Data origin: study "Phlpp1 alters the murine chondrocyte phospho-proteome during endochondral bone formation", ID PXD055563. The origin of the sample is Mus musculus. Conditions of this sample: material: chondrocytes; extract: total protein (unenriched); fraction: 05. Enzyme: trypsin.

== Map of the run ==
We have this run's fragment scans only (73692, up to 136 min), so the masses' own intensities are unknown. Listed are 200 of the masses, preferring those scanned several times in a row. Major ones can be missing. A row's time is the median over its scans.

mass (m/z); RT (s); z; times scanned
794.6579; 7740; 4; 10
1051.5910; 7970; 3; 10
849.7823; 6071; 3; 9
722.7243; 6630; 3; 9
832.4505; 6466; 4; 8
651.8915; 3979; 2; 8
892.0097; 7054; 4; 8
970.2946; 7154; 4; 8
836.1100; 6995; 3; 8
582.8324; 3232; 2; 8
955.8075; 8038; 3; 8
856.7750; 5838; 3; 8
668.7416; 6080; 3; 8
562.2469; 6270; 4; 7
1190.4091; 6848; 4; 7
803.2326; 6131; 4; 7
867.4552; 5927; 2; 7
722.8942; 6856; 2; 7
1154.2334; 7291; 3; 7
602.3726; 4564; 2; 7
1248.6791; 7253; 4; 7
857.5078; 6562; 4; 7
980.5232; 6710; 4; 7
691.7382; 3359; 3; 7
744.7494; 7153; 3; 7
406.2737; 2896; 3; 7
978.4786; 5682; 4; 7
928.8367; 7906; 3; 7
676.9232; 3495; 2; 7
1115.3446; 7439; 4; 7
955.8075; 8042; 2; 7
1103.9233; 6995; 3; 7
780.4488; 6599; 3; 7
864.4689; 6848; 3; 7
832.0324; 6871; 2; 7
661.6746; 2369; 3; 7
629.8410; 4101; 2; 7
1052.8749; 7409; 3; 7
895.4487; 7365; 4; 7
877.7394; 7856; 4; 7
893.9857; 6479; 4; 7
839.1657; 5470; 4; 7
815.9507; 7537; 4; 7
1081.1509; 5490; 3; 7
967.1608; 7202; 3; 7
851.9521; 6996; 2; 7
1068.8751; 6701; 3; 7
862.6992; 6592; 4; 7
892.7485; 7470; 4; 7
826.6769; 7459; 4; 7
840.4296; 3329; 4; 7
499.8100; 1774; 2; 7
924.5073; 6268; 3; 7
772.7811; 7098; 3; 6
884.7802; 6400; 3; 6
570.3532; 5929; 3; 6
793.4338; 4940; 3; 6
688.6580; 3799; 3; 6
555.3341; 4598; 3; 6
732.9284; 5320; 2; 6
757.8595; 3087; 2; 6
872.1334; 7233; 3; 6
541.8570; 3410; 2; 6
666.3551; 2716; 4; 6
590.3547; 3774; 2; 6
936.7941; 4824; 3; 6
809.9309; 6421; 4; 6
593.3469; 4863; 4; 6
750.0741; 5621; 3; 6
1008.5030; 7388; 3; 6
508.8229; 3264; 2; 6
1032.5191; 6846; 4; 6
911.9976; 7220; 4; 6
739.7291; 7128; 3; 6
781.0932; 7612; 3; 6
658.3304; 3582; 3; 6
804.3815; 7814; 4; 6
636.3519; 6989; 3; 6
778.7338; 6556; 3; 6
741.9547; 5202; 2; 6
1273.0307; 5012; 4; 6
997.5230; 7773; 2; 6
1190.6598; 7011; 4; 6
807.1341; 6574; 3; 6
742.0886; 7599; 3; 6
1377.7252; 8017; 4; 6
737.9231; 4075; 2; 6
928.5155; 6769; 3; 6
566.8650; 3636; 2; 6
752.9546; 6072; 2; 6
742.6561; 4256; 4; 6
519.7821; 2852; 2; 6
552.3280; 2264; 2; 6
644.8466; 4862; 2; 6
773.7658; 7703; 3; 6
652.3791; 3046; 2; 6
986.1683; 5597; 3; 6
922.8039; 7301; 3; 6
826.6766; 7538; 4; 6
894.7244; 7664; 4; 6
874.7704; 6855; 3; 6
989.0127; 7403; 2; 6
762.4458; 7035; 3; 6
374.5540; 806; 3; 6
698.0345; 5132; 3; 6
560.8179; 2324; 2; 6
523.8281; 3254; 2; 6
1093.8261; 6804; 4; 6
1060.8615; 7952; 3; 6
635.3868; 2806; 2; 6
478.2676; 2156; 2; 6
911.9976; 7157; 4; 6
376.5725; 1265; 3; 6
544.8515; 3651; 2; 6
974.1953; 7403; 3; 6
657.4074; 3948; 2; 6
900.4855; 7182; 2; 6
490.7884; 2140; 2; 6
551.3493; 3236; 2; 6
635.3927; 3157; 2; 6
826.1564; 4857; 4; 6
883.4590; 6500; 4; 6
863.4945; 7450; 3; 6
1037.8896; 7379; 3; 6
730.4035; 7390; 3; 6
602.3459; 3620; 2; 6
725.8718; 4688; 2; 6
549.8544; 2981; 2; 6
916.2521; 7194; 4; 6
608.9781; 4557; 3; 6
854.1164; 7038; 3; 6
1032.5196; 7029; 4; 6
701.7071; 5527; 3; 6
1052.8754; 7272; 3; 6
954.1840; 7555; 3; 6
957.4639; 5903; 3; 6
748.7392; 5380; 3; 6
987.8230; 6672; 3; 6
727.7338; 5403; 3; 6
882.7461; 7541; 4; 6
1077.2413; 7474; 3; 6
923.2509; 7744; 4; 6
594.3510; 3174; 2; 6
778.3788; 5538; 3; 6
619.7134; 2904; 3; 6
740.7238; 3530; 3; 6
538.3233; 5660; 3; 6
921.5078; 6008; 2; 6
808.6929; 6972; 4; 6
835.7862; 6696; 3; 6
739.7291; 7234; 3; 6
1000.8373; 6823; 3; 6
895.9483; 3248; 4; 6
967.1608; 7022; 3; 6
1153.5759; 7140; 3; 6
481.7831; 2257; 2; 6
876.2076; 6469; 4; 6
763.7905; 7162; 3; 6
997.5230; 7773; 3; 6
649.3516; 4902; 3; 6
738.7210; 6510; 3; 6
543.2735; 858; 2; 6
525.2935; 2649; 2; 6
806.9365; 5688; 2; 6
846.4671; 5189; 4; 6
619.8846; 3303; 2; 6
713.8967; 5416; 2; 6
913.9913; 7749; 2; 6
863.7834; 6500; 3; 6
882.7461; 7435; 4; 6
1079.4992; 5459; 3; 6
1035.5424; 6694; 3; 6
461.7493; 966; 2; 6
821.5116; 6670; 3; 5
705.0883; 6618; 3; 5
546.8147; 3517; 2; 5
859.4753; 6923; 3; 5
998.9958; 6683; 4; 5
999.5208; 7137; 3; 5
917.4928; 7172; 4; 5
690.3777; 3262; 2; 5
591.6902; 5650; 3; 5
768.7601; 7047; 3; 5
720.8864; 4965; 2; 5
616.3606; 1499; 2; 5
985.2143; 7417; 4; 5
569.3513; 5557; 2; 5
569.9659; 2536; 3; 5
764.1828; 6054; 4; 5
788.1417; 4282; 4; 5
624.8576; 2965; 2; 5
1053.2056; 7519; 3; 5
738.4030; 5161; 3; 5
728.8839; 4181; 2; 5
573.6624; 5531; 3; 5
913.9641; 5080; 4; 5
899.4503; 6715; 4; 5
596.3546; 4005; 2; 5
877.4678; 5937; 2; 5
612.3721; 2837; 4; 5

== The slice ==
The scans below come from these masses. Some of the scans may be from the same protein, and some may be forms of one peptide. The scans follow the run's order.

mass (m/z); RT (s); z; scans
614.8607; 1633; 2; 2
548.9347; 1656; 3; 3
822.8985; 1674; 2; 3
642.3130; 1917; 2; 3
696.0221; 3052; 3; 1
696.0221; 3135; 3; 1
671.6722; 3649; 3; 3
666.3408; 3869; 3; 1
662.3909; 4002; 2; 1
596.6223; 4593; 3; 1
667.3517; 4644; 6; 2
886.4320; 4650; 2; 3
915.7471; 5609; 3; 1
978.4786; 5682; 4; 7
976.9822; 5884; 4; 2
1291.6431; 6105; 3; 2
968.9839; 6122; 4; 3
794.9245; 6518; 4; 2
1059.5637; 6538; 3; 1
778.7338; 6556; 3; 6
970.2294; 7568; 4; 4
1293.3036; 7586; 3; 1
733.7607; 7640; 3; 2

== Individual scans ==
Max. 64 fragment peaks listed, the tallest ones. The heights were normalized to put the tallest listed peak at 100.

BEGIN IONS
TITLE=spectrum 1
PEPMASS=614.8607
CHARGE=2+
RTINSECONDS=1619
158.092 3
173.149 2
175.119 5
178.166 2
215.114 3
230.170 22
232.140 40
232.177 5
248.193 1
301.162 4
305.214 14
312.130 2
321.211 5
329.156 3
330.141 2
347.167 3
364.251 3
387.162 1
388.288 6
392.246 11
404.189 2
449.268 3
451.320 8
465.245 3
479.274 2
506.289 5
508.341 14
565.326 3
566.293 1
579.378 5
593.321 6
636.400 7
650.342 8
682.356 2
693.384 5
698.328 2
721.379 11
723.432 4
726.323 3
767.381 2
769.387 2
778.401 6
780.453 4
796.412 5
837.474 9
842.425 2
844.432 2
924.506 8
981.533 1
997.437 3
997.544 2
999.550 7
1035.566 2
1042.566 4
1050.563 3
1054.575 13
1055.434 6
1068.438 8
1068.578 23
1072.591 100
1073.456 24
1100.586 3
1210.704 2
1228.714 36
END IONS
Shortlist: {"[TMTpro]-SGGSGAGK[TMTpro]": 0.99}
Source protein: Prefoldin subunit 2 (Pfdn2, O70591)
Fragment annotation: intact tag at 305.214; a1+ at 364.251; b1+ at 392.246; b2+ at 449.268; y1+ at 451.320; b3+ at 506.289; y2+ at 508.341; a4+ at 565.326; y3+ at 579.378; b4+ at 593.321; y4+ at 636.400; b5+ at 650.342; a6+ at 693.384; b6+ at 721.379; y5+ at 723.432; b7+ at 778.401; y6+ at 780.453; y7+ at 837.474; precursor+ at 1228.714

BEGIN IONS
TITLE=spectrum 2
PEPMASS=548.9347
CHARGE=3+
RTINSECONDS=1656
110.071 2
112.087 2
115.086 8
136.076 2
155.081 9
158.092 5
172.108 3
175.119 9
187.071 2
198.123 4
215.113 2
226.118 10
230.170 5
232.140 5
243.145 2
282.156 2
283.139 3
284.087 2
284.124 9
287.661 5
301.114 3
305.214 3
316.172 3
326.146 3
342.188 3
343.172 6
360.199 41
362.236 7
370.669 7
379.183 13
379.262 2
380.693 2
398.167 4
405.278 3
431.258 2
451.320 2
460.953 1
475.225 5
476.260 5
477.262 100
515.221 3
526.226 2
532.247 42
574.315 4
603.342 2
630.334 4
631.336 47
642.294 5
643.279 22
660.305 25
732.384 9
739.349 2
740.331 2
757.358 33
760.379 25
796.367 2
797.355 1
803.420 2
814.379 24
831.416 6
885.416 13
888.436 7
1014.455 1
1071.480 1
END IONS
Shortlist: {"[TMTpro]-GDPGEAGPQGDQGR": 0.99}
Source protein: Collagen alpha-1(VI) chain (Col6a1, Q04857)
Fragment annotation: imm R-NH3 at 112.087; internal PG at 155.081; y1-NH3+ at 158.092; y1+ at 175.119; internal GE at 187.071; internal PQ-CO at 198.123; y2-NH3+ at 215.113; internal PQ at 226.118; y2+ at 232.140; internal GPQ at 283.139; internal PGE at 284.124; internal QGD at 301.114; intact tag at 305.214; y3-H2O+ at 342.188; y3-NH3+ at 343.172; y3+ at 360.199; b1+ at 362.236; y7-NH3++ at 370.669; y7++ at 379.183; internal PQGD at 398.167; y4+ at 475.225; b2+ at 477.262; y5-NH3+ at 515.221; internal PQGDQ at 526.226; y5+ at 532.247; b3+ at 574.315; a4+ at 603.342; b4+ at 631.336; y6-NH3+ at 643.279; y6+ at 660.305; a5+ at 732.384; y7-H2O+ at 739.349; y7-NH3+ at 740.331; y7+ at 757.358; b5+ at 760.379; y8-H2O+ at 796.367; y8-NH3+ at 797.355; a6+ at 803.420; y8+ at 814.379; b6+ at 831.416; y9+ at 885.416; b7+ at 888.436; y10+ at 1014.455; y11+ at 1071.480

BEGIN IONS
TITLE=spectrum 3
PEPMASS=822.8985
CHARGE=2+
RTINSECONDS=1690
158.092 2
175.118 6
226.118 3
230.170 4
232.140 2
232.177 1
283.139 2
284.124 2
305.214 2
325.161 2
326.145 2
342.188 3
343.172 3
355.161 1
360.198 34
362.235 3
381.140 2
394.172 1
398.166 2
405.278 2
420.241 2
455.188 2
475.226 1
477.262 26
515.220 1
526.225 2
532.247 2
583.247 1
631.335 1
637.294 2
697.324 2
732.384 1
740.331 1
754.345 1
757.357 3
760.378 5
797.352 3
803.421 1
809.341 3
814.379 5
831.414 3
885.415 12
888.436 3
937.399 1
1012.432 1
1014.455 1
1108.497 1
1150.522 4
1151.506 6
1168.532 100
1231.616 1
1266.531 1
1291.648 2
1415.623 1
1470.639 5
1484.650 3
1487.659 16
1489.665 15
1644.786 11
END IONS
The same neutral mass as scan 2, at another charge. Shared peaks include that scan's y2+, y3+, y4+, y5+, y7+, y8+, y9+ and y10+.
Shortlist: {"[TMTpro]-GDPGEAGPQGDQGR": 0.99}
Source protein: Collagen alpha-1(VI) chain (Col6a1, Q04857)
Fragment annotation: y1-NH3+ at 158.092; y1+ at 175.118; internal PQ at 226.118; y2+ at 232.140; internal GPQ at 283.139; internal PGE at 284.124; intact tag at 305.214; y3-H2O+ at 342.188; y3-NH3+ at 343.172; internal PGEA at 355.161; y3+ at 360.198; b1+ at 362.235; internal PQGD at 398.166; y4+ at 475.226; b2+ at 477.262; y5-NH3+ at 515.220; internal PQGDQ at 526.225; y5+ at 532.247; internal PQGDQG at 583.247; b4+ at 631.335; a5+ at 732.384; y7-NH3+ at 740.331; y7+ at 757.357; b5+ at 760.378; y8-NH3+ at 797.352; a6+ at 803.421; y8+ at 814.379; b6+ at 831.414; y9+ at 885.415; b7+ at 888.436; y10+ at 1014.455; y12-H2O+ at 1150.522; y12-NH3+ at 1151.506; y12+ at 1168.532; y13-NH3+ at 1266.531; precursor+ at 1644.786

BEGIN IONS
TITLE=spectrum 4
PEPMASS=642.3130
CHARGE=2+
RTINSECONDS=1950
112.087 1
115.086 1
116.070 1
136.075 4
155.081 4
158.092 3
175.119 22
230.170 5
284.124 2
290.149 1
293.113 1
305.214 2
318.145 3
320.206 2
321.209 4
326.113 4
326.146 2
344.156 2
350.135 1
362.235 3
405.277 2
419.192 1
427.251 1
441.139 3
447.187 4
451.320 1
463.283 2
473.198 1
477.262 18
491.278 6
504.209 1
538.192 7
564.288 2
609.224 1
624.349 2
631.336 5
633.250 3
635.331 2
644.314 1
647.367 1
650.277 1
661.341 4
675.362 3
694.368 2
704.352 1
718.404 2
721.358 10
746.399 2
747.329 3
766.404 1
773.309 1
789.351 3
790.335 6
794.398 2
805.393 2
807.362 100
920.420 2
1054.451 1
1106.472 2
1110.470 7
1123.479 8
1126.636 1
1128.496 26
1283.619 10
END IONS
Shortlist: {"[TMTpro]-GDPGYEGER": 0.98}
Source protein: Collagen alpha-1(VI) chain (Col6a1, Q04857)
Fragment annotation: imm R-NH3 at 112.087; imm Y at 136.075; internal PG at 155.081; y1-NH3+ at 158.092; y1+ at 175.119; internal YE at 293.113; intact tag at 305.214; y5-H2O++ at 318.145; y3-NH3+ at 344.156; internal GYE at 350.135; b1+ at 362.235; internal PGYE at 447.187; y4-NH3+ at 473.198; b2+ at 477.262; internal PGYEG at 504.209; b4+ at 631.336; internal PGYEGE at 633.250; a5+ at 766.404; y7-H2O+ at 789.351; y7-NH3+ at 790.335; b5+ at 794.398; y7+ at 807.362; precursor+ at 1283.619

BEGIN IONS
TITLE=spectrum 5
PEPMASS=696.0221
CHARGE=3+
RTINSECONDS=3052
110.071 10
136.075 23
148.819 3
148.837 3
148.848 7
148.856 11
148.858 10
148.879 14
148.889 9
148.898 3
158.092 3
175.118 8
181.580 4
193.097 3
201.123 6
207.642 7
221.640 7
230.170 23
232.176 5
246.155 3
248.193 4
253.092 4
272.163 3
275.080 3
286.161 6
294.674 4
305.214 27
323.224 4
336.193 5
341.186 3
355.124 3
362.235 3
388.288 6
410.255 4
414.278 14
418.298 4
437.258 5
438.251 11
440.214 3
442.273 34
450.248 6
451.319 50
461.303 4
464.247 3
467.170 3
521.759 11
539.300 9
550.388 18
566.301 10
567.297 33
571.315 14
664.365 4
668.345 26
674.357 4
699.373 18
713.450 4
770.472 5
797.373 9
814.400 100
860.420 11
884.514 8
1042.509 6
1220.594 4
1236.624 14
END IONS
Shortlist: {"[TMTpro]-HEQN[Deamidated]IDC[Carbamidomethyl]GGGYVK[TMTpro]": 0.99}
Source protein: Calreticulin (Calr, P14211)
Fragment annotation: imm H at 110.071; imm Y at 136.075; b1++ at 221.640; internal C[Carbamidomethyl]GG at 275.080; b2++ at 286.161; intact tag at 305.214; b3-H2O++ at 341.186; a1+ at 414.278; b1+ at 442.273; y1+ at 451.319; b5++ at 464.247; b6++ at 521.759; y2+ at 550.388; b2+ at 571.315; b3+ at 699.373; y3+ at 713.450; y4+ at 770.472; b4-NH3+ at 797.373; b4+ at 814.400; y6+ at 884.514; b6+ at 1042.509

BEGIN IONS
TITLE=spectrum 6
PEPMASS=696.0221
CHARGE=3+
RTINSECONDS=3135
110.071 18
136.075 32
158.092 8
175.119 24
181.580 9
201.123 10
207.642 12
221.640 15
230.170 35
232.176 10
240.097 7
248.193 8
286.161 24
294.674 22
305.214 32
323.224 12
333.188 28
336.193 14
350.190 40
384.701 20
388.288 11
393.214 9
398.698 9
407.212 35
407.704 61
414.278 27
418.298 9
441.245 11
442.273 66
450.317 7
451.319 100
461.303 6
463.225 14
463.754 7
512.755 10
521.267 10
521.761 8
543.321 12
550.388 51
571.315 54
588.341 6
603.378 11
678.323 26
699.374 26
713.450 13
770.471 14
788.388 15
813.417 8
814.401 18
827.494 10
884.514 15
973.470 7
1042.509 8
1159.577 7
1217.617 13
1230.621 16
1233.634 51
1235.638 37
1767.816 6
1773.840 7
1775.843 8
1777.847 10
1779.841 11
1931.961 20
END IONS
Same precursor as scan 5. Shared peaks include that scan's b4+, b6+, b6++, y1+, y2+, y3+, y4+ and y6+.
Shortlist: {"[TMTpro]-HEQN[Deamidated]IDC[Carbamidomethyl]GGGYVK[TMTpro]": 0.98}
Source protein: Calreticulin (Calr, P14211)
Fragment annotation: imm H at 110.071; imm Y at 136.075; b1++ at 221.640; b2++ at 286.161; intact tag at 305.214; b3++ at 350.190; b4-H2O++ at 398.698; b4++ at 407.704; a1+ at 414.278; b1+ at 442.273; y1+ at 451.319; b6-H2O++ at 512.755; b6++ at 521.761; a2+ at 543.321; y2+ at 550.388; b2+ at 571.315; b3+ at 699.374; y3+ at 713.450; y4+ at 770.471; b4+ at 814.401; y5+ at 827.494; y6+ at 884.514; b6+ at 1042.509; y8+ at 1159.577

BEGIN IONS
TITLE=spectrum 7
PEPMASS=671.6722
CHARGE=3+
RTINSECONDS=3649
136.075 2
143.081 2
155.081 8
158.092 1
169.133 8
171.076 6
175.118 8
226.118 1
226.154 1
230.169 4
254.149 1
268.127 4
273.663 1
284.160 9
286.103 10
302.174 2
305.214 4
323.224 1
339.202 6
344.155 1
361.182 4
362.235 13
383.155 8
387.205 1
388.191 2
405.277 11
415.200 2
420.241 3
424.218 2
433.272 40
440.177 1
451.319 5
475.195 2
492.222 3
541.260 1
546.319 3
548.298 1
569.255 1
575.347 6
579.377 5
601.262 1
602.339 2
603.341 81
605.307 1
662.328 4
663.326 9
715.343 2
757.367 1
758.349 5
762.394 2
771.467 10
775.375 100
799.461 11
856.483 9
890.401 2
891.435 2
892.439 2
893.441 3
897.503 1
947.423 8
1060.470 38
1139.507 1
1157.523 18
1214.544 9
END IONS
Shortlist: {"[TMTpro]-GAP[Oxidation]GPVGPP[Oxidation]GDP[Oxidation]GLMGER": 0.90}
Source protein: Collagen alpha-1(VI) chain (Col6a1, Q04857)
Fragment annotation: internal P[Oxidation]G-CO at 143.081; internal GP at 155.081; y1-NH3+ at 158.092; internal P[Oxidation]G at 171.076; y1+ at 175.118; internal GPV at 254.149; internal P[Oxidation]GP at 268.127; internal P[Oxidation]GL at 284.160; internal P[Oxidation]GD at 286.103; intact tag at 305.214; y3-NH3+ at 344.155; y3+ at 361.182; b1+ at 362.235; internal PP[Oxidation]GD at 383.155; y7++ at 388.191; a2+ at 405.277; internal P[Oxidation]GLM at 415.200; internal P[Oxidation]GPVG at 424.218; b2+ at 433.272; y4-NH3+ at 475.195; y4+ at 492.222; b3+ at 546.319; internal P[Oxidation]GDP[Oxidation]GL at 569.255; a4+ at 575.347; internal P[Oxidation]GLMGE at 601.262; b4+ at 603.341; y5+ at 605.307; y6+ at 662.328; y7-H2O+ at 757.367; y7-NH3+ at 758.349; a6+ at 771.467; y7+ at 775.375; b6+ at 799.461; b7+ at 856.483; y8+ at 890.401; y9+ at 947.423; y10+ at 1060.470; y11-H2O+ at 1139.507; y11+ at 1157.523; y12+ at 1214.544

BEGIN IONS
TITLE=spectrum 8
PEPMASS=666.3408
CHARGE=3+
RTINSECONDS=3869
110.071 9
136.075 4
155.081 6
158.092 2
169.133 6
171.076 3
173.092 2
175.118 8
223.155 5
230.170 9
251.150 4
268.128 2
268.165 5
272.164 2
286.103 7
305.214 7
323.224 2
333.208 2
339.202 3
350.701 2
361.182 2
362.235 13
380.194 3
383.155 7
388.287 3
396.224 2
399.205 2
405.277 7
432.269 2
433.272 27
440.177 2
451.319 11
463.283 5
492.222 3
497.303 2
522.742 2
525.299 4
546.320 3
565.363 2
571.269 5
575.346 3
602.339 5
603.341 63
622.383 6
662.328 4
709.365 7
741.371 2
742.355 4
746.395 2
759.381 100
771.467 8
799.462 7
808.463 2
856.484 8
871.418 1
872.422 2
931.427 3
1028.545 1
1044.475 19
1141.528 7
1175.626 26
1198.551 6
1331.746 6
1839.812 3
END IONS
Relative to scan 7, the neutral mass is about 15.99 Da lighter. Shared peaks include that scan's b3+, b4+, b6+, b7+, y1+, y3+, y4+ and y6+. Moved by the same mass, divided by the ion's charge: scan 7's y7+ to 759.381, y7++ to 380.194, y9+ to 931.427, y10+ to 1044.475, y11+ to 1141.528.
Shortlist: {"[TMTpro]-GAP[Oxidation]GPVGPP[Oxidation]GDPGLMGER": 0.90}
Source protein: Collagen alpha-1(VI) chain (Col6a1, Q04857)
Fragment annotation: internal GP at 155.081; y1-NH3+ at 158.092; internal P[Oxidation]G at 171.076; y1+ at 175.118; internal P[Oxidation]GP at 268.128; internal PGL at 268.165; internal P[Oxidation]GD at 286.103; intact tag at 305.214; y3+ at 361.182; b1+ at 362.235; y7++ at 380.194; internal PP[Oxidation]GD at 383.155; internal PGLM at 399.205; a2+ at 405.277; b2+ at 433.272; internal P[Oxidation]GDPG at 440.177; y4+ at 492.222; y10++ at 522.742; b3+ at 546.320; y11++ at 571.269; a4+ at 575.346; b4+ at 603.341; y6+ at 662.328; y7-H2O+ at 741.371; y7-NH3+ at 742.355; y7+ at 759.381; a6+ at 771.467; b6+ at 799.462; b7+ at 856.484; y9+ at 931.427; y10+ at 1044.475; y11+ at 1141.528; y12+ at 1198.551

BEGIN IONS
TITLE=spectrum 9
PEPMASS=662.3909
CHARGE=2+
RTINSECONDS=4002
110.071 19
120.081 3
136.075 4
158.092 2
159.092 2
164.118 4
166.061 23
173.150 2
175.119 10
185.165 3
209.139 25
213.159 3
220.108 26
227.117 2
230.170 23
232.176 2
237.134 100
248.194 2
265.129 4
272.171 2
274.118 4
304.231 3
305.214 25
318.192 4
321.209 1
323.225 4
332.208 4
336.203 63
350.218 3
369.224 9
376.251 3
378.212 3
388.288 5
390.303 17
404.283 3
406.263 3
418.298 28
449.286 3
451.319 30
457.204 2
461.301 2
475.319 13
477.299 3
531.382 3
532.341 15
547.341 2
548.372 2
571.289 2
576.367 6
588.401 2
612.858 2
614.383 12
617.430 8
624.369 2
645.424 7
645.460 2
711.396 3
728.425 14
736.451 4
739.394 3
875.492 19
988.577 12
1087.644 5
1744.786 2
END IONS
Shortlist: {"VHVIFNYK[TMTpro]": 0.99}
Source protein: Calreticulin (Calr, P14211)
Fragment annotation: imm H at 110.071; imm F at 120.081; imm Y at 136.075; internal VI-CO at 185.165; a2+ at 209.139; internal VI at 213.159; b2+ at 237.134; intact tag at 305.214; b3-H2O+ at 318.192; b3+ at 336.203; internal HVI at 350.218; b4+ at 449.286; y1+ at 451.319; y7++ at 612.858; y2+ at 614.383; y3-NH3+ at 711.396; y3+ at 728.425; y4+ at 875.492; y5+ at 988.577; y6+ at 1087.644

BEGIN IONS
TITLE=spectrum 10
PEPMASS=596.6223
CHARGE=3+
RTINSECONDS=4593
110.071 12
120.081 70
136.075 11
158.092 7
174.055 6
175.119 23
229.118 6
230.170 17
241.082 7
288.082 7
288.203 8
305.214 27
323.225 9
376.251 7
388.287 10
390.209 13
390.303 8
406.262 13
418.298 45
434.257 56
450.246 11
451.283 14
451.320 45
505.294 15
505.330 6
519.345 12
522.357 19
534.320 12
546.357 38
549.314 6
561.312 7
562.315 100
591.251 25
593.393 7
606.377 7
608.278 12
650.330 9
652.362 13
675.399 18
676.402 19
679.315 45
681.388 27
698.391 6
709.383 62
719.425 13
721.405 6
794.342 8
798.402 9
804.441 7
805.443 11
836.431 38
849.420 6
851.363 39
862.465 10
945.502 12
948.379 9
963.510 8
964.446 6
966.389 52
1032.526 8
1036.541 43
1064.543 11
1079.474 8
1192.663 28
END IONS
Shortlist: {"[TMTpro]-EQFLDGDAW[Dioxidation]TNR": 0.90}
Source protein: Calreticulin (Calr, P14211)
Fragment annotation: imm F at 120.081; y1-NH3+ at 158.092; y1+ at 175.119; internal LD at 229.118; internal DGD at 288.082; intact tag at 305.214; y3+ at 390.209; a1+ at 406.262; b1+ at 434.257; a2+ at 534.320; b2+ at 562.315; y4-NH3+ at 591.251; y4+ at 608.278; y5+ at 679.315; a3+ at 681.388; b3+ at 709.383; y6+ at 794.342; b4-NH3+ at 805.443; y7+ at 851.363; y8-H2O+ at 948.379; y8+ at 966.389; y9+ at 1079.474

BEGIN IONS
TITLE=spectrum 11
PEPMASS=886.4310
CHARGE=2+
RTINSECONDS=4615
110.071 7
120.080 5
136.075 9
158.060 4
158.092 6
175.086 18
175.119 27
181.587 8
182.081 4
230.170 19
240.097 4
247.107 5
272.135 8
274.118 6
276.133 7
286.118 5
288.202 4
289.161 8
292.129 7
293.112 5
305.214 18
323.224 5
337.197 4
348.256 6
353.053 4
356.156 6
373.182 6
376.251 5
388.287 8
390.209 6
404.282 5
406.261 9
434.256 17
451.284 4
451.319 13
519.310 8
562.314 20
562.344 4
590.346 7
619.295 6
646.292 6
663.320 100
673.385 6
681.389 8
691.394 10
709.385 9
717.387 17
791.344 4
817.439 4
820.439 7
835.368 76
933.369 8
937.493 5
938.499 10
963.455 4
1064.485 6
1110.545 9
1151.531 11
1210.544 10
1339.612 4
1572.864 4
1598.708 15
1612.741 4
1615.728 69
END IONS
Relative to scan 10, this peptide measures about 16.00 Da lighter. The peaks in common include scan 10's b1+, b2+, b3+, y1+ and y3+. Moved by the same mass: that scan's y5+ to 663.320, y7+ to 835.368.
Shortlist: {"[TMTpro]-EQFLDGDAW[Oxidation]TNR": 0.75}
Source protein: Calreticulin (Calr, P14211), if the peptide is right
Fragment annotation: imm F at 120.080; y1-NH3+ at 158.092; y1+ at 175.119; y2-NH3+ at 272.135; internal AW[Oxidation] at 274.118; internal QF at 276.133; y2+ at 289.161; intact tag at 305.214; y3-NH3+ at 373.182; y3+ at 390.209; a1+ at 406.261; b1+ at 434.256; b2+ at 562.314; y5-NH3+ at 646.292; y5+ at 663.320; a3+ at 681.389; b3+ at 709.385; y7+ at 835.368; y8-NH3+ at 933.369; b5+ at 937.493; y10+ at 1210.544

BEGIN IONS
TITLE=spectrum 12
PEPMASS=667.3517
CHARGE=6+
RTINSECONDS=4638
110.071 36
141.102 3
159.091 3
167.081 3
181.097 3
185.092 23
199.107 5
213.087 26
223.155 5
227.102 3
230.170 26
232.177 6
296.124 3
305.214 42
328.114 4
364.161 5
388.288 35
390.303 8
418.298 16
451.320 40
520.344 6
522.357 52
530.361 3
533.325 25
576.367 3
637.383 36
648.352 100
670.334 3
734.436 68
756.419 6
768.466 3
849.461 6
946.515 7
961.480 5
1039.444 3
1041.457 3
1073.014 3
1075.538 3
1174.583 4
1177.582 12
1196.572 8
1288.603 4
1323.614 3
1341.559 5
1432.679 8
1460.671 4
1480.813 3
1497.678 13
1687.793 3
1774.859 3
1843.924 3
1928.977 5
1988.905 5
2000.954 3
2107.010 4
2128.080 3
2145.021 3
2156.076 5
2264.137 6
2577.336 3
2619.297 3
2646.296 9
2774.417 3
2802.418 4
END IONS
Shortlist: {"[TMTpro]-IDDPTDSK[TMTpro]PEDWDK[TMTpro]PEHIPDPDAK[TMTpro] and a sodium ion in place of a proton (+21.982 Da), position not fixed by the fragments": 0.90}
Source protein: Calreticulin (Calr, P14211)
Fragment annotation: imm H at 110.071; imm W at 159.091; internal PT-H2O at 181.097; internal DP-CO at 185.092; internal PT at 199.107; internal DP at 213.087; internal PE at 227.102; intact tag at 305.214; internal DDP at 328.114; internal PEH at 364.161; a1+ at 390.303; b1+ at 418.298; y1+ at 451.320; internal SK[TMTpro] at 520.344; y2+ at 522.357; internal K[TMTpro]P at 530.361; b2+ at 533.325; y3+ at 637.383; b3+ at 648.352; y4+ at 734.436; y5+ at 849.461; y6+ at 946.515; b6+ at 961.480; b13++ at 1073.014; b8+ at 1480.813; b11+ at 1843.924; b13+ at 2145.021; b14+ at 2577.336

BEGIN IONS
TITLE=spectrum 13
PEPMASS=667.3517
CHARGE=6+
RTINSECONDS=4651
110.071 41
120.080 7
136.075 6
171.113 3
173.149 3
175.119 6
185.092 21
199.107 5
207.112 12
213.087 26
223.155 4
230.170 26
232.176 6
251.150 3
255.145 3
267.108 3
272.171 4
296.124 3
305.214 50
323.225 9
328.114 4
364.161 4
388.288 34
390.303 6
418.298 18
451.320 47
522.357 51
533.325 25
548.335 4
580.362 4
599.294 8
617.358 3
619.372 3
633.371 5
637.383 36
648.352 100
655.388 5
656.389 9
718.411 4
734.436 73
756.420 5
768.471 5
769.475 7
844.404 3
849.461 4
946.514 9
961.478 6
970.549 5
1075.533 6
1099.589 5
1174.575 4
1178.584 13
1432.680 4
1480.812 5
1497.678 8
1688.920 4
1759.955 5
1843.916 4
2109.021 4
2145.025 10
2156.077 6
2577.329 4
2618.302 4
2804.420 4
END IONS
The same precursor as scan 12 and at about the same time. Shared peaks include that scan's b13+, b14+, y1+, y2+, y3+, y4+, y5+ and y6+.
Shortlist: {"[TMTpro]-IDDPTDSK[TMTpro]PEDWDK[TMTpro]PEHIPDPDAK[TMTpro] plus a sodium ion in place of a proton (+21.982 Da), site not determined": 0.90}
Source protein: Calreticulin (Calr, P14211)
Fragment annotation: imm H at 110.071; internal PT-CO at 171.113; internal DP-CO at 185.092; internal PT at 199.107; internal DP at 213.087; internal HI-CO at 223.155; internal HI at 251.150; internal EH at 267.108; intact tag at 305.214; internal DDP at 328.114; internal PEH at 364.161; a1+ at 390.303; b1+ at 418.298; y1+ at 451.320; y2+ at 522.357; b2+ at 533.325; internal DK[TMTpro] at 548.335; y3-H2O+ at 619.372; y3+ at 637.383; b3+ at 648.352; y4+ at 734.436; y5+ at 849.461; y6+ at 946.514; b6+ at 961.478; b8+ at 1480.812; b11+ at 1843.916; b13+ at 2145.025; b14+ at 2577.329

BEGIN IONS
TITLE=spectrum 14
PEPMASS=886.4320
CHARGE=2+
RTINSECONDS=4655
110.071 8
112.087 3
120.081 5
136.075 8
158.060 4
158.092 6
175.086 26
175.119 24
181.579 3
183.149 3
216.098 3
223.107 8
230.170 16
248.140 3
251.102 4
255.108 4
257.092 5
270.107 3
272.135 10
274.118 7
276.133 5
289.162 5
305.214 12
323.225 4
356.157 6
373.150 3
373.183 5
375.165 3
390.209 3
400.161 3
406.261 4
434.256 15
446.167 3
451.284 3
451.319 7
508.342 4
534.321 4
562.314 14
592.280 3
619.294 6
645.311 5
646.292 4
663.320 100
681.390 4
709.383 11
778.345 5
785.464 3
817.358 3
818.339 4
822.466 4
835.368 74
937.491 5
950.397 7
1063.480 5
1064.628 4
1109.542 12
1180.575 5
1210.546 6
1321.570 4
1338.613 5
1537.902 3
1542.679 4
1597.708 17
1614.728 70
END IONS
Against scan 10, the neutral mass is about 16.00 Da lighter. The peaks in common include that scan's b1+, b2+, b3+, y1+ and y3+. Moved by the same mass: scan 10's y4+ to 592.280, y5+ to 663.320, y6+ to 778.345, y7+ to 835.368, y8+ to 950.397.
Shortlist: {"[TMTpro]-EQFLDGDAW[Oxidation]TNR": 0.90}
Source protein: Calreticulin (Calr, P14211)
Fragment annotation: imm R-NH3 at 112.087; imm F at 120.081; y1-NH3+ at 158.092; y1+ at 175.119; internal TN at 216.098; internal QF-CO at 248.140; y2-NH3+ at 272.135; internal AW[Oxidation] at 274.118; internal QF at 276.133; y2+ at 289.162; intact tag at 305.214; y3-NH3+ at 373.183; internal AW[Oxidation]T at 375.165; y3+ at 390.209; a1+ at 406.261; b1+ at 434.256; internal GDAW[Oxidation] at 446.167; a2+ at 534.321; b2+ at 562.314; y4+ at 592.280; y5-H2O+ at 645.311; y5-NH3+ at 646.292; y5+ at 663.320; a3+ at 681.390; b3+ at 709.383; y6+ at 778.345; y7-H2O+ at 817.358; y7-NH3+ at 818.339; b4+ at 822.466; y7+ at 835.368; b5+ at 937.491; y8+ at 950.397; y9+ at 1063.480; b7+ at 1109.542; b8+ at 1180.575; y10+ at 1210.546; y11-NH3+ at 1321.570; y11+ at 1338.613

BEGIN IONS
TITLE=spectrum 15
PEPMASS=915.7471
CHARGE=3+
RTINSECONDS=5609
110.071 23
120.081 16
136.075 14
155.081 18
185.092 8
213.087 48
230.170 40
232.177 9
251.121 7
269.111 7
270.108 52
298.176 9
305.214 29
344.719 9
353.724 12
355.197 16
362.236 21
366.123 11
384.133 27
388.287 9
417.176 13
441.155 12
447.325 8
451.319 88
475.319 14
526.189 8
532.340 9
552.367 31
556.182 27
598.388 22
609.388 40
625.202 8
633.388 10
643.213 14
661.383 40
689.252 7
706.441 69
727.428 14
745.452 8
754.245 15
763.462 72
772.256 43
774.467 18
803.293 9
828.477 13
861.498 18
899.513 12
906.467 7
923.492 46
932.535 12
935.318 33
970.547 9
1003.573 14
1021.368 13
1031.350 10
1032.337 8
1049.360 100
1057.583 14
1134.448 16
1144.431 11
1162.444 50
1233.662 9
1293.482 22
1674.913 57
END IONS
Shortlist: {"DMHGDSEYNIMFGPDIC[Carbamidomethyl]GPGTK[TMTpro]": 0.99}
Source protein: Calreticulin (Calr, P14211)
Fragment annotation: imm H at 110.071; imm F at 120.081; imm Y at 136.075; internal GP at 155.081; internal PD-CO at 185.092; internal PD at 213.087; internal GPD at 270.108; intact tag at 305.214; y4-H2O++ at 344.719; y4++ at 353.724; b3-H2O+ at 366.123; b3+ at 384.133; internal FGPD at 417.176; b4+ at 441.155; y1+ at 451.319; y2+ at 552.367; b5+ at 556.182; y3+ at 609.388; b6-H2O+ at 625.202; b6+ at 643.213; y4+ at 706.441; y5-H2O+ at 745.452; b7-H2O+ at 754.245; y5+ at 763.462; b7+ at 772.256; y6-NH3+ at 906.467; y6+ at 923.492; b8+ at 935.318; a9+ at 1021.368; b9-H2O+ at 1031.350; b9-NH3+ at 1032.337; b9+ at 1049.360; a10+ at 1134.448; b10-H2O+ at 1144.431; b10+ at 1162.444; b11+ at 1293.482

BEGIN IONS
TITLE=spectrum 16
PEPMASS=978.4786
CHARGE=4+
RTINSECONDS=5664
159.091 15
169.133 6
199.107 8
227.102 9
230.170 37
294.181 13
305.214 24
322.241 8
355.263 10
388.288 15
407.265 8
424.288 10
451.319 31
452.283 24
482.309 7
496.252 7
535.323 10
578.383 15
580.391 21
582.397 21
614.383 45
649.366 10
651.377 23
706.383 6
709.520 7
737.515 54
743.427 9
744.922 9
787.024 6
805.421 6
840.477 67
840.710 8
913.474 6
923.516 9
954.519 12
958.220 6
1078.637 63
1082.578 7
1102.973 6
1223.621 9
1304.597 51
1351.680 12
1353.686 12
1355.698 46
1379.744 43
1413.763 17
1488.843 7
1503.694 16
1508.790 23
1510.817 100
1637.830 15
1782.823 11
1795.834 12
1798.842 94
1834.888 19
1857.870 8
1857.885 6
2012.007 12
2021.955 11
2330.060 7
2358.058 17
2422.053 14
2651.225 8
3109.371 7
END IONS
Shortlist: {"[TMTpro]-K[TMTpro]PEDWDEEM[Oxidation]DGEWEPPVIQNPEYK[TMTpro] plus a sodium ion in place of a proton (+21.982 Da), site not determined": 0.85}
Source protein: Calreticulin (Calr, P14211)
Fragment annotation: imm W at 159.091; internal PPV at 294.181; intact tag at 305.214; internal PPVI at 407.265; y1+ at 451.319; b3++ at 482.309; internal PPVIQ at 535.323; y2+ at 614.383; internal PPVIQN at 649.366; a1+ at 709.520; b1+ at 737.515; y3+ at 743.427; y10++ at 744.922; y4+ at 840.477; y12++ at 913.474; y5+ at 954.519; b4+ at 1078.637; y6+ at 1082.578; b6+ at 1379.744; y10+ at 1488.843; b7+ at 1508.790; b8+ at 1637.830; y14+ at 2012.007; b12-CH4SO+ at 2021.955

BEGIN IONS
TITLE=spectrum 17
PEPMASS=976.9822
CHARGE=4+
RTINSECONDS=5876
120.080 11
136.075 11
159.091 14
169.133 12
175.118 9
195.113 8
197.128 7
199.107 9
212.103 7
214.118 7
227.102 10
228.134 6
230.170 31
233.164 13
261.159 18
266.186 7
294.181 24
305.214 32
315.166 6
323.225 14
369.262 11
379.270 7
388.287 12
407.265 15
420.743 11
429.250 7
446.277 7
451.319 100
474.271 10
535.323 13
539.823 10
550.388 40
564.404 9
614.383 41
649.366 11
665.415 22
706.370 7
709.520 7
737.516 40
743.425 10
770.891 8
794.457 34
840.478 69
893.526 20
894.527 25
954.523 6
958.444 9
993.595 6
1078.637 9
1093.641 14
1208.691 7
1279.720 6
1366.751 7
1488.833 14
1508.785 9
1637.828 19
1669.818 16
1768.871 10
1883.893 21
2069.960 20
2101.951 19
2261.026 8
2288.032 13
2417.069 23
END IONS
Relative to scan 16, the neutral mass is about 5.99 Da lighter. Recurring here: that scan's b1+, b4+, y1+, y2+, y3+, y4+, y5+ and y10+.
Shortlist: {"[TMTpro]-K[TMTpro]PEDW[Dioxidation]DEEMDGEWEPPVIQNPEYK[TMTpro]": 0.70, "[TMTpro]-K[TMTpro]PEDWDEEMDGEW[Dioxidation]EPPVIQNPEYK[TMTpro]": 0.10}
Positional isomers that this scan does not fully resolve.
Source protein: Calreticulin (Calr, P14211)
Fragment annotation (first sequence): imm Y at 136.075; imm W at 159.091; internal PV-CO at 169.133; internal PP at 195.113; internal PV at 197.128; internal PE-CO at 199.107; internal NP at 212.103; internal PE at 227.102; internal PPV at 294.181; intact tag at 305.214; b1++ at 369.262; internal PPVI at 407.265; y4++ at 420.743; y1+ at 451.319; internal PPVIQ at 535.323; b4++ at 539.823; y2+ at 614.383; internal PPVIQN at 649.366; b6++ at 706.370; a1+ at 709.520; b1+ at 737.516; y3+ at 743.425; b7++ at 770.891; y4+ at 840.478; y5+ at 954.523; b10++ at 958.444; b4+ at 1078.637; y10+ at 1488.833; b8+ at 1669.818; b12+ at 2101.951; b13+ at 2288.032; b14+ at 2417.069

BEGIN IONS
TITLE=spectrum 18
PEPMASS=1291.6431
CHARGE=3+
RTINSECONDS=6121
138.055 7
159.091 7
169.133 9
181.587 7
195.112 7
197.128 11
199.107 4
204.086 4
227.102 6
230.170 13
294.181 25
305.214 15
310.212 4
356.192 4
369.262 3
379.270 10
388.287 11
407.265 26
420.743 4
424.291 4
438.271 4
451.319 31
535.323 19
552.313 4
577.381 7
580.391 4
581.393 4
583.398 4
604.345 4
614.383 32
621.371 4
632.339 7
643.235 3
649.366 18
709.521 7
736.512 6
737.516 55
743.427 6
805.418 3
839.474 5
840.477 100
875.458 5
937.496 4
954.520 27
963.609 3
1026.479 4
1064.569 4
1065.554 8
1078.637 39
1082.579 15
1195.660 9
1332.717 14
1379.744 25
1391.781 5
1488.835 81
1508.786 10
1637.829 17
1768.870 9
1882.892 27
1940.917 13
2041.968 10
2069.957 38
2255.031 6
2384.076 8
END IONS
Compared with scan 16, this peptide measures about 37.98 Da lighter. Shared peaks include that scan's b8+, y1+, y2+, y3+, y4+, y5+, y6+ and y10+.
Shortlist: {"[TMTpro]-K[TMTpro]PEDWDEEMDGEWEPPVIQNPEYK[TMTpro]": 0.99}
Source protein: Calreticulin (Calr, P14211)
Fragment annotation: imm W at 159.091; internal PV-CO at 169.133; internal PP at 195.112; internal PV at 197.128; internal PE-CO at 199.107; internal PE at 227.102; internal PPV at 294.181; intact tag at 305.214; internal PVI at 310.212; internal IQN at 356.192; b1++ at 369.262; internal PPVI at 407.265; y4++ at 420.743; internal PVIQ at 438.271; y1+ at 451.319; internal PPVIQ at 535.323; internal PVIQN at 552.313; y2+ at 614.383; internal PEDWD at 643.235; internal PPVIQN at 649.366; a1+ at 709.521; b1+ at 737.516; y3+ at 743.427; y4+ at 840.477; y5-NH3+ at 937.496; y5+ at 954.520; b3+ at 963.609; b12-H2O++ at 1026.479; y6-H2O+ at 1064.569; y6-NH3+ at 1065.554; b4+ at 1078.637; y6+ at 1082.579; y7+ at 1195.660; b6+ at 1379.744; y9+ at 1391.781; y10+ at 1488.835; b7+ at 1508.786; b8+ at 1637.829; b9+ at 1768.870; b11+ at 1940.917; a12+ at 2041.968; b12+ at 2069.957

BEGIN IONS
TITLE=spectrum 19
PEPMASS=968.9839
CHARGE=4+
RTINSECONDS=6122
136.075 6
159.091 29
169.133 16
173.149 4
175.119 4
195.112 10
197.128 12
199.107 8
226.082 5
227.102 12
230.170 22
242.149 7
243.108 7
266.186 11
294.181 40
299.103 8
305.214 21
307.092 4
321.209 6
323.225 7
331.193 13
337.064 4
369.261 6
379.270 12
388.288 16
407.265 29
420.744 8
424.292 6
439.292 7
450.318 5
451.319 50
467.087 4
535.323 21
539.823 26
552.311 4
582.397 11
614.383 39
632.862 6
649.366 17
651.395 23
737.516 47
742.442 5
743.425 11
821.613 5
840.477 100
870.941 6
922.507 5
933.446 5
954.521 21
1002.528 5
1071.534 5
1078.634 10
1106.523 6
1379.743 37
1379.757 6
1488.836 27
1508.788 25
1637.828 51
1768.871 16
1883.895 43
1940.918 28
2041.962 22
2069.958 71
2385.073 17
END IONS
The same neutral mass as scan 18, in a different charge state and at about the same time. Shared peaks include scan 18's b12+, y1+, y2+, y3+, y4+, y4++, y5+ and y10+.
Shortlist: {"[TMTpro]-K[TMTpro]PEDWDEEMDGEWEPPVIQNPEYK[TMTpro]": 0.99}
Source protein: Calreticulin (Calr, P14211)
Fragment annotation: imm Y at 136.075; imm W at 159.091; internal PV-CO at 169.133; internal PP at 195.112; internal PV at 197.128; internal PE-CO at 199.107; internal PE at 227.102; internal IQ at 242.149; internal QN at 243.108; internal PPV at 294.181; intact tag at 305.214; b1++ at 369.261; internal PPVI at 407.265; y4++ at 420.744; y1+ at 451.319; internal PPVIQ at 535.323; b4++ at 539.823; internal PVIQN at 552.311; y2+ at 614.383; b5++ at 632.862; internal PPVIQN at 649.366; b1+ at 737.516; y3+ at 743.425; y4+ at 840.477; b10-H2O++ at 933.446; y5+ at 954.521; b4+ at 1078.634; b6+ at 1379.743; y10+ at 1488.836; b7+ at 1508.788; b8+ at 1637.828; b9+ at 1768.871; b10+ at 1883.895; b11+ at 1940.918; a12+ at 2041.962; b12+ at 2069.958; b14+ at 2385.073

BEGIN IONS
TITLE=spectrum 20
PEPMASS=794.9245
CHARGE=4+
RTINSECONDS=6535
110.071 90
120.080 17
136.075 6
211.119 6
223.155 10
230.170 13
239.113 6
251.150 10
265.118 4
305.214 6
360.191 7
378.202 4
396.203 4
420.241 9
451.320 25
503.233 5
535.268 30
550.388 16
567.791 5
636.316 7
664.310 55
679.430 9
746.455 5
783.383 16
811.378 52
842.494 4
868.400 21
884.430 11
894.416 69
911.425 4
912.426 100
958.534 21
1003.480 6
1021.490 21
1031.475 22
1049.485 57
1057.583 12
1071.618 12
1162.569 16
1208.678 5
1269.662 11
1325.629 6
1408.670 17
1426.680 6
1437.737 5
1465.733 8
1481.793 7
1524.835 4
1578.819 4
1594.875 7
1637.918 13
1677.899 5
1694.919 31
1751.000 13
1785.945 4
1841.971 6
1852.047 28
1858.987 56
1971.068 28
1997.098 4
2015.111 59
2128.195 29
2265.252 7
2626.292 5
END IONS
Shortlist: {"[TMTpro]-DDEFTHLYTLIVRPDNTYEVK[TMTpro]": 0.99}
Source protein: Calreticulin (Calr, P14211)
Fragment annotation: imm H at 110.071; imm F at 120.080; imm Y at 136.075; internal TH-CO at 211.119; internal HL-CO at 223.155; internal TH at 239.113; internal HL at 251.150; internal YT at 265.118; intact tag at 305.214; internal LYT-H2O at 360.191; internal LYT at 378.202; b1+ at 420.241; y1+ at 451.320; b2+ at 535.268; y2+ at 550.388; a3+ at 636.316; b3+ at 664.310; y3+ at 679.430; a4+ at 783.383; b4+ at 811.378; y4+ at 842.494; a5+ at 884.430; b5-H2O+ at 894.416; b5+ at 912.426; a6+ at 1021.490; b6-H2O+ at 1031.475; b6+ at 1049.485; y6+ at 1057.583; b7+ at 1162.569; y8+ at 1269.662; b8+ at 1325.629; b9-H2O+ at 1408.670; b9+ at 1426.680; y10+ at 1524.835; y11+ at 1637.918; y12+ at 1751.000; y13+ at 1852.047; y14-H2O+ at 1997.098; y14+ at 2015.111; y15+ at 2128.195; y16+ at 2265.252

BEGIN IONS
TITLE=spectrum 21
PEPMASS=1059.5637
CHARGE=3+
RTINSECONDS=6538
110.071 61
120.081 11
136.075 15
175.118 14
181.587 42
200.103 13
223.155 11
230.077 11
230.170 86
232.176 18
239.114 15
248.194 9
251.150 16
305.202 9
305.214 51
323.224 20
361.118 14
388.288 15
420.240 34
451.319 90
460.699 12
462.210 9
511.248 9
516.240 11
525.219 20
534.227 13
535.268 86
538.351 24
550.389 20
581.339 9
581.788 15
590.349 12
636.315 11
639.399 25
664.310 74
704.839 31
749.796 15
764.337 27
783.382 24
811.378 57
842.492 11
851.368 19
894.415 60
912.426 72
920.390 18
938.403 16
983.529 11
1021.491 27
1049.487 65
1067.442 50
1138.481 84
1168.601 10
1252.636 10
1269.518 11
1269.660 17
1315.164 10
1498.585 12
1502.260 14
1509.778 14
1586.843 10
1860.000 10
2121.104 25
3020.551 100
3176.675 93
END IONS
Same neutral mass as scan 20, at another charge and at about the same time. Recurring here: scan 20's b3+, b4+, b5+, b6+, y1+, y2+, y4+ and y8+.
Shortlist: {"[TMTpro]-DDEFTHLYTLIVRPDNTYEVK[TMTpro]": 0.99}
Source protein: Calreticulin (Calr, P14211)
Fragment annotation: imm H at 110.071; imm F at 120.081; imm Y at 136.075; internal HL-CO at 223.155; internal DN at 230.077; internal TH at 239.114; internal HL at 251.150; intact tag at 305.214; b1+ at 420.240; y1+ at 451.319; b6-H2O++ at 516.240; b2+ at 535.268; y2+ at 550.389; b7++ at 581.788; a3+ at 636.315; b3+ at 664.310; b9-H2O++ at 704.839; a4+ at 783.382; b4+ at 811.378; y4+ at 842.492; b5-H2O+ at 894.415; b5+ at 912.426; a6+ at 1021.491; b6+ at 1049.487; y8-NH3+ at 1252.636; y8+ at 1269.660; precursor+ at 3176.675

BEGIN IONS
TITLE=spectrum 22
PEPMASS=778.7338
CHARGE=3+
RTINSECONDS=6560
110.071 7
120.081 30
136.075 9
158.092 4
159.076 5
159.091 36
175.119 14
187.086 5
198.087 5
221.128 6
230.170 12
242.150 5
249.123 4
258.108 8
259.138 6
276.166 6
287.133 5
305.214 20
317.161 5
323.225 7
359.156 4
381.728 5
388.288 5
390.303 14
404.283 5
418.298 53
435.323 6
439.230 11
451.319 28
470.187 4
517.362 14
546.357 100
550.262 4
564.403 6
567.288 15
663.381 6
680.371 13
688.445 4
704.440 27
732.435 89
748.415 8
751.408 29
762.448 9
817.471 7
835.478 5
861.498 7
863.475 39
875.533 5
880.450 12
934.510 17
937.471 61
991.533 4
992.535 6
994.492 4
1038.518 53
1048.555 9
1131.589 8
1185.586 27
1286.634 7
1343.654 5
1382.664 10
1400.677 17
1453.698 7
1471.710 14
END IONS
Shortlist: {"[TMTpro]-LQWMAGGTFTGEALQYTR": 0.99}
Source protein: Collagen alpha-1(VI) chain (Col6a1, Q04857)
Fragment annotation: imm F at 120.081; imm Y at 136.075; y1-NH3+ at 158.092; internal GT at 159.076; imm W at 159.091; y1+ at 175.119; internal TF-CO at 221.128; internal LQ at 242.150; internal TF at 249.123; internal GEA at 258.108; y2-NH3+ at 259.138; y2+ at 276.166; internal AGGT at 287.133; intact tag at 305.214; internal TGEA at 359.156; a1+ at 390.303; b1+ at 418.298; y3+ at 439.230; b2+ at 546.357; y4-NH3+ at 550.262; y4+ at 567.288; y5+ at 680.371; a3+ at 704.440; b3+ at 732.435; y6+ at 751.408; a4+ at 835.478; b4+ at 863.475; y7+ at 880.450; b5+ at 934.510; y8+ at 937.471; b6+ at 991.533; y9+ at 1038.518; b7+ at 1048.555; b8-H2O+ at 1131.589; y10+ at 1185.586; y11+ at 1286.634; y12+ at 1343.654; y13-H2O+ at 1382.664; y13+ at 1400.677; y14-H2O+ at 1453.698; y14+ at 1471.710

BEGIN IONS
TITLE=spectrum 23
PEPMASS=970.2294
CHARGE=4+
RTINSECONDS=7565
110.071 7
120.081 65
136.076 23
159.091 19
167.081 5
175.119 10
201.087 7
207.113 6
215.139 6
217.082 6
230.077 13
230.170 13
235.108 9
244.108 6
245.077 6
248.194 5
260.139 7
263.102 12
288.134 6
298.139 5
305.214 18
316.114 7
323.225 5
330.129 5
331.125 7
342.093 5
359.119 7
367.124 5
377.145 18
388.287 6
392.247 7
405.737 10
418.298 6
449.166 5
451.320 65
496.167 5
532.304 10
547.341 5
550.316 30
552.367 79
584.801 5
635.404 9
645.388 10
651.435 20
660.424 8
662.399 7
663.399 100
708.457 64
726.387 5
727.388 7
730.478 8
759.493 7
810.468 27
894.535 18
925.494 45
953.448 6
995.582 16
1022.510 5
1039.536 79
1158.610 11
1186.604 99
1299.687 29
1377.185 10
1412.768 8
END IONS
Shortlist: {"[TMTpro]-SGTIFDNFLITN[Deamidated]DEAYAEEFGNETWGVTK[TMTpro]": 0.45, "[TMTpro]-SGTIFDNFLITNDEAYAEEFGN[Deamidated]ETWGVTK[TMTpro]": 0.40}
Positional isomers that this scan does not fully resolve.
Source protein: Calreticulin (Calr, P14211)
Fragment annotation (first sequence): imm F at 120.081; imm Y at 136.076; imm W at 159.091; internal EA at 201.087; internal AY-CO at 207.113; internal TI at 215.139; internal TN[Deamidated] at 217.082; internal DN at 230.077; internal AY at 235.108; internal WG at 244.108; internal DE at 245.077; internal TW-CO at 260.139; internal FD at 263.102; internal TW at 288.134; intact tag at 305.214; internal DEA at 316.114; internal AEE at 330.129; internal FDN at 377.145; b1+ at 392.247; y1+ at 451.320; b3-H2O+ at 532.304; b3+ at 550.316; y2+ at 552.367; a4+ at 635.404; b4-H2O+ at 645.388; y3+ at 651.435; b4+ at 663.399; y4+ at 708.457; b5+ at 810.468; y5+ at 894.535; b6+ at 925.494; y6+ at 995.582; b7-NH3+ at 1022.510; b7+ at 1039.536; a8+ at 1158.610; b8+ at 1186.604; b9+ at 1299.687; b10+ at 1412.768

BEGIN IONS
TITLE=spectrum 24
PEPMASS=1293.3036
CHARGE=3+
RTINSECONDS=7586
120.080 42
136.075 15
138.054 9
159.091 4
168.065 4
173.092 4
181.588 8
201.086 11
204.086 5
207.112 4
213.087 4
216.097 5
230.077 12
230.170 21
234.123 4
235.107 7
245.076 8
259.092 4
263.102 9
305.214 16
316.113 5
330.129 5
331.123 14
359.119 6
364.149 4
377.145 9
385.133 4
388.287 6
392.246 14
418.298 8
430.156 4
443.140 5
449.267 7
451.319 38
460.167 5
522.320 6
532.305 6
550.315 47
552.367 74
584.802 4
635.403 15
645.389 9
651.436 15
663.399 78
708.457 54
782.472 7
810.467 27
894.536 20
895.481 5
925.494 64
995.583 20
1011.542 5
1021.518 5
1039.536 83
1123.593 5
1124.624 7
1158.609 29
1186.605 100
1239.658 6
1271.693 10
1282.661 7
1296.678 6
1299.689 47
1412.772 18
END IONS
Shortlist: {"[TMTpro]-SGTIFDNFLITNDEAYAEEFGN[Deamidated]ETWGVTK[TMTpro]": 0.95}
Source protein: Calreticulin (Calr, P14211)
Fragment annotation: imm F at 120.080; imm Y at 136.075; imm W at 159.091; internal EA-CO at 173.092; internal EA at 201.086; internal AY-CO at 207.112; internal TN at 216.097; internal DN at 230.077; internal AY at 235.107; internal DE at 245.076; internal EE at 259.092; internal FD at 263.102; intact tag at 305.214; internal DEA at 316.113; internal AEE at 330.129; internal TND at 331.123; internal NDE at 359.119; internal EAY at 364.149; internal FDN at 377.145; b1+ at 392.246; internal NDEA at 430.156; b2+ at 449.267; y1+ at 451.319; internal TNDE at 460.167; a3+ at 522.320; b3-H2O+ at 532.305; b3+ at 550.315; y2+ at 552.367; a4+ at 635.403; b4-H2O+ at 645.389; y3+ at 651.436; b4+ at 663.399; y4+ at 708.457; a5+ at 782.472; b5+ at 810.467; y5+ at 894.536; b6+ at 925.494; y6+ at 995.583; a7+ at 1011.542; b7-H2O+ at 1021.518; b7+ at 1039.536; y7+ at 1124.624; a8+ at 1158.609; b8+ at 1186.605; y8+ at 1239.658; a9+ at 1271.693; b9-NH3+ at 1282.661; y9+ at 1296.678; b9+ at 1299.689; b10+ at 1412.772

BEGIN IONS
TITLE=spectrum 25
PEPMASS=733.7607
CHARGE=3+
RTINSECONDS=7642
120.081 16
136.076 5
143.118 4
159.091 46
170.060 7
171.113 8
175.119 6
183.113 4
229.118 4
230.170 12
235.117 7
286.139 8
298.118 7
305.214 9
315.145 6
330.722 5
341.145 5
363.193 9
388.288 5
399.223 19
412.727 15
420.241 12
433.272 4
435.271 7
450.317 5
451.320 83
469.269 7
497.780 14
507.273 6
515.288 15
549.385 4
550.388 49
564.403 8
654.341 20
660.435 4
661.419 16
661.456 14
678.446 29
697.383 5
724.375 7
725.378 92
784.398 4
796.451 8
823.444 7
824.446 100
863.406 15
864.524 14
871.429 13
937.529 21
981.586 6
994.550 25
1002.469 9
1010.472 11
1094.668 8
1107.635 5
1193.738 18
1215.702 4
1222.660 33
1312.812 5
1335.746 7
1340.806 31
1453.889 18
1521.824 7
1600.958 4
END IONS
Shortlist: {"[TMTpro]-DSFAVLGLDLWQVK[TMTpro]": 0.99}
Source protein: Calreticulin (Calr, P14211)
Fragment annotation: imm F at 120.081; internal AV-CO at 143.118; imm W at 159.091; internal AV at 171.113; internal LD at 229.118; internal GLD at 286.139; intact tag at 305.214; internal WQ at 315.145; internal LGLD at 399.223; b1+ at 420.241; y1+ at 451.320; b2+ at 507.273; y2+ at 550.388; b3+ at 654.341; y3-H2O+ at 660.435; y3-NH3+ at 661.419; y3+ at 678.446; a4+ at 697.383; b4+ at 725.378; a5+ at 796.451; b5+ at 824.446; y4+ at 864.524; b6+ at 937.529; b7+ at 994.550; b8+ at 1107.635; b9+ at 1222.660; b10+ at 1335.746; b11+ at 1521.824

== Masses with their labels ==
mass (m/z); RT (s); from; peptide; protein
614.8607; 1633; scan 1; [TMTpro]-SGGSGAGK[TMTpro]; Pfdn2
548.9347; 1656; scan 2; [TMTpro]-GDPGEAGPQGDQGR; Col6a1
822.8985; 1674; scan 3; [TMTpro]-GDPGEAGPQGDQGR; Col6a1
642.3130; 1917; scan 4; [TMTpro]-GDPGYEGER; Col6a1
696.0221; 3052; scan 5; [TMTpro]-HEQN[Deamidated]IDC[Carbamidomethyl]GGGYVK[TMTpro]; Calr
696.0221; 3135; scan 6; [TMTpro]-HEQN[Deamidated]IDC[Carbamidomethyl]GGGYVK[TMTpro]; Calr
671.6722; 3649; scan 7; [TMTpro]-GAP[Oxidation]GPVGPP[Oxidation]GDP[Oxidation]GLMGER; Col6a1
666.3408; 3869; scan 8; [TMTpro]-GAP[Oxidation]GPVGPP[Oxidation]GDPGLMGER; Col6a1
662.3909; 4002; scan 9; VHVIFNYK[TMTpro]; Calr
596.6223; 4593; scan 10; [TMTpro]-EQFLDGDAW[Dioxidation]TNR; Calr
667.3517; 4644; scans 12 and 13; [TMTpro]-IDDPTDSK[TMTpro]PEDWDK[TMTpro]PEHIPDPDAK[TMTpro] plus a sodium ion in place of a proton (+21.982 Da), site not determined; Calr
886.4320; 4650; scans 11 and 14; [TMTpro]-EQFLDGDAW[Oxidation]TNR; Calr
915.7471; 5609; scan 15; DMHGDSEYNIMFGPDIC[Carbamidomethyl]GPGTK[TMTpro]; Calr
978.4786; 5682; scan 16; [TMTpro]-K[TMTpro]PEDWDEEM[Oxidation]DGEWEPPVIQNPEYK[TMTpro] and a sodium ion in place of a proton (+21.982 Da), position not fixed by the fragments; Calr
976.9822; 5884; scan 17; [TMTpro]-K[TMTpro]PEDW[Dioxidation]DEEMDGEWEPPVIQNPEYK[TMTpro] (site uncertain); Calr
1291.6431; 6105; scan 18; [TMTpro]-K[TMTpro]PEDWDEEMDGEWEPPVIQNPEYK[TMTpro]; Calr
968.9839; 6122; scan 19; [TMTpro]-K[TMTpro]PEDWDEEMDGEWEPPVIQNPEYK[TMTpro]; Calr
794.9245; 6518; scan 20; [TMTpro]-DDEFTHLYTLIVRPDNTYEVK[TMTpro]; Calr
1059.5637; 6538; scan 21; [TMTpro]-DDEFTHLYTLIVRPDNTYEVK[TMTpro]; Calr
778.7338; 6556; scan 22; [TMTpro]-LQWMAGGTFTGEALQYTR; Col6a1
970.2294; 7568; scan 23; [TMTpro]-SGTIFDNFLITN[Deamidated]DEAYAEEFGNETWGVTK[TMTpro] (site uncertain); Calr
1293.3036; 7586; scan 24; [TMTpro]-SGTIFDNFLITNDEAYAEEFGN[Deamidated]ETWGVTK[TMTpro]; Calr
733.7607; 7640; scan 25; [TMTpro]-DSFAVLGLDLWQVK[TMTpro]; Calr

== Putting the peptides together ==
- Scans 2, 3, 4, 7, 8 and 22: 4 peptides of Collagen alpha-1(VI) chain (Col6a1, Q04857). These scans cover residues 262-270, 442-455, 490-507 and 693-710 of its 1025 residues.
- Scans 5, 6, 9, 10, 12, 13, 14, 15, 16, 17, 18, 19, 20, 21, 23, 24 and 25: 9 peptides of Calreticulin (Calr, P14211). These scans cover residues 25-36, 99-111, 121-142, 144-151, 165-185, 225-272 and 309-351 of its 416 residues. Scan 11 may belong here too.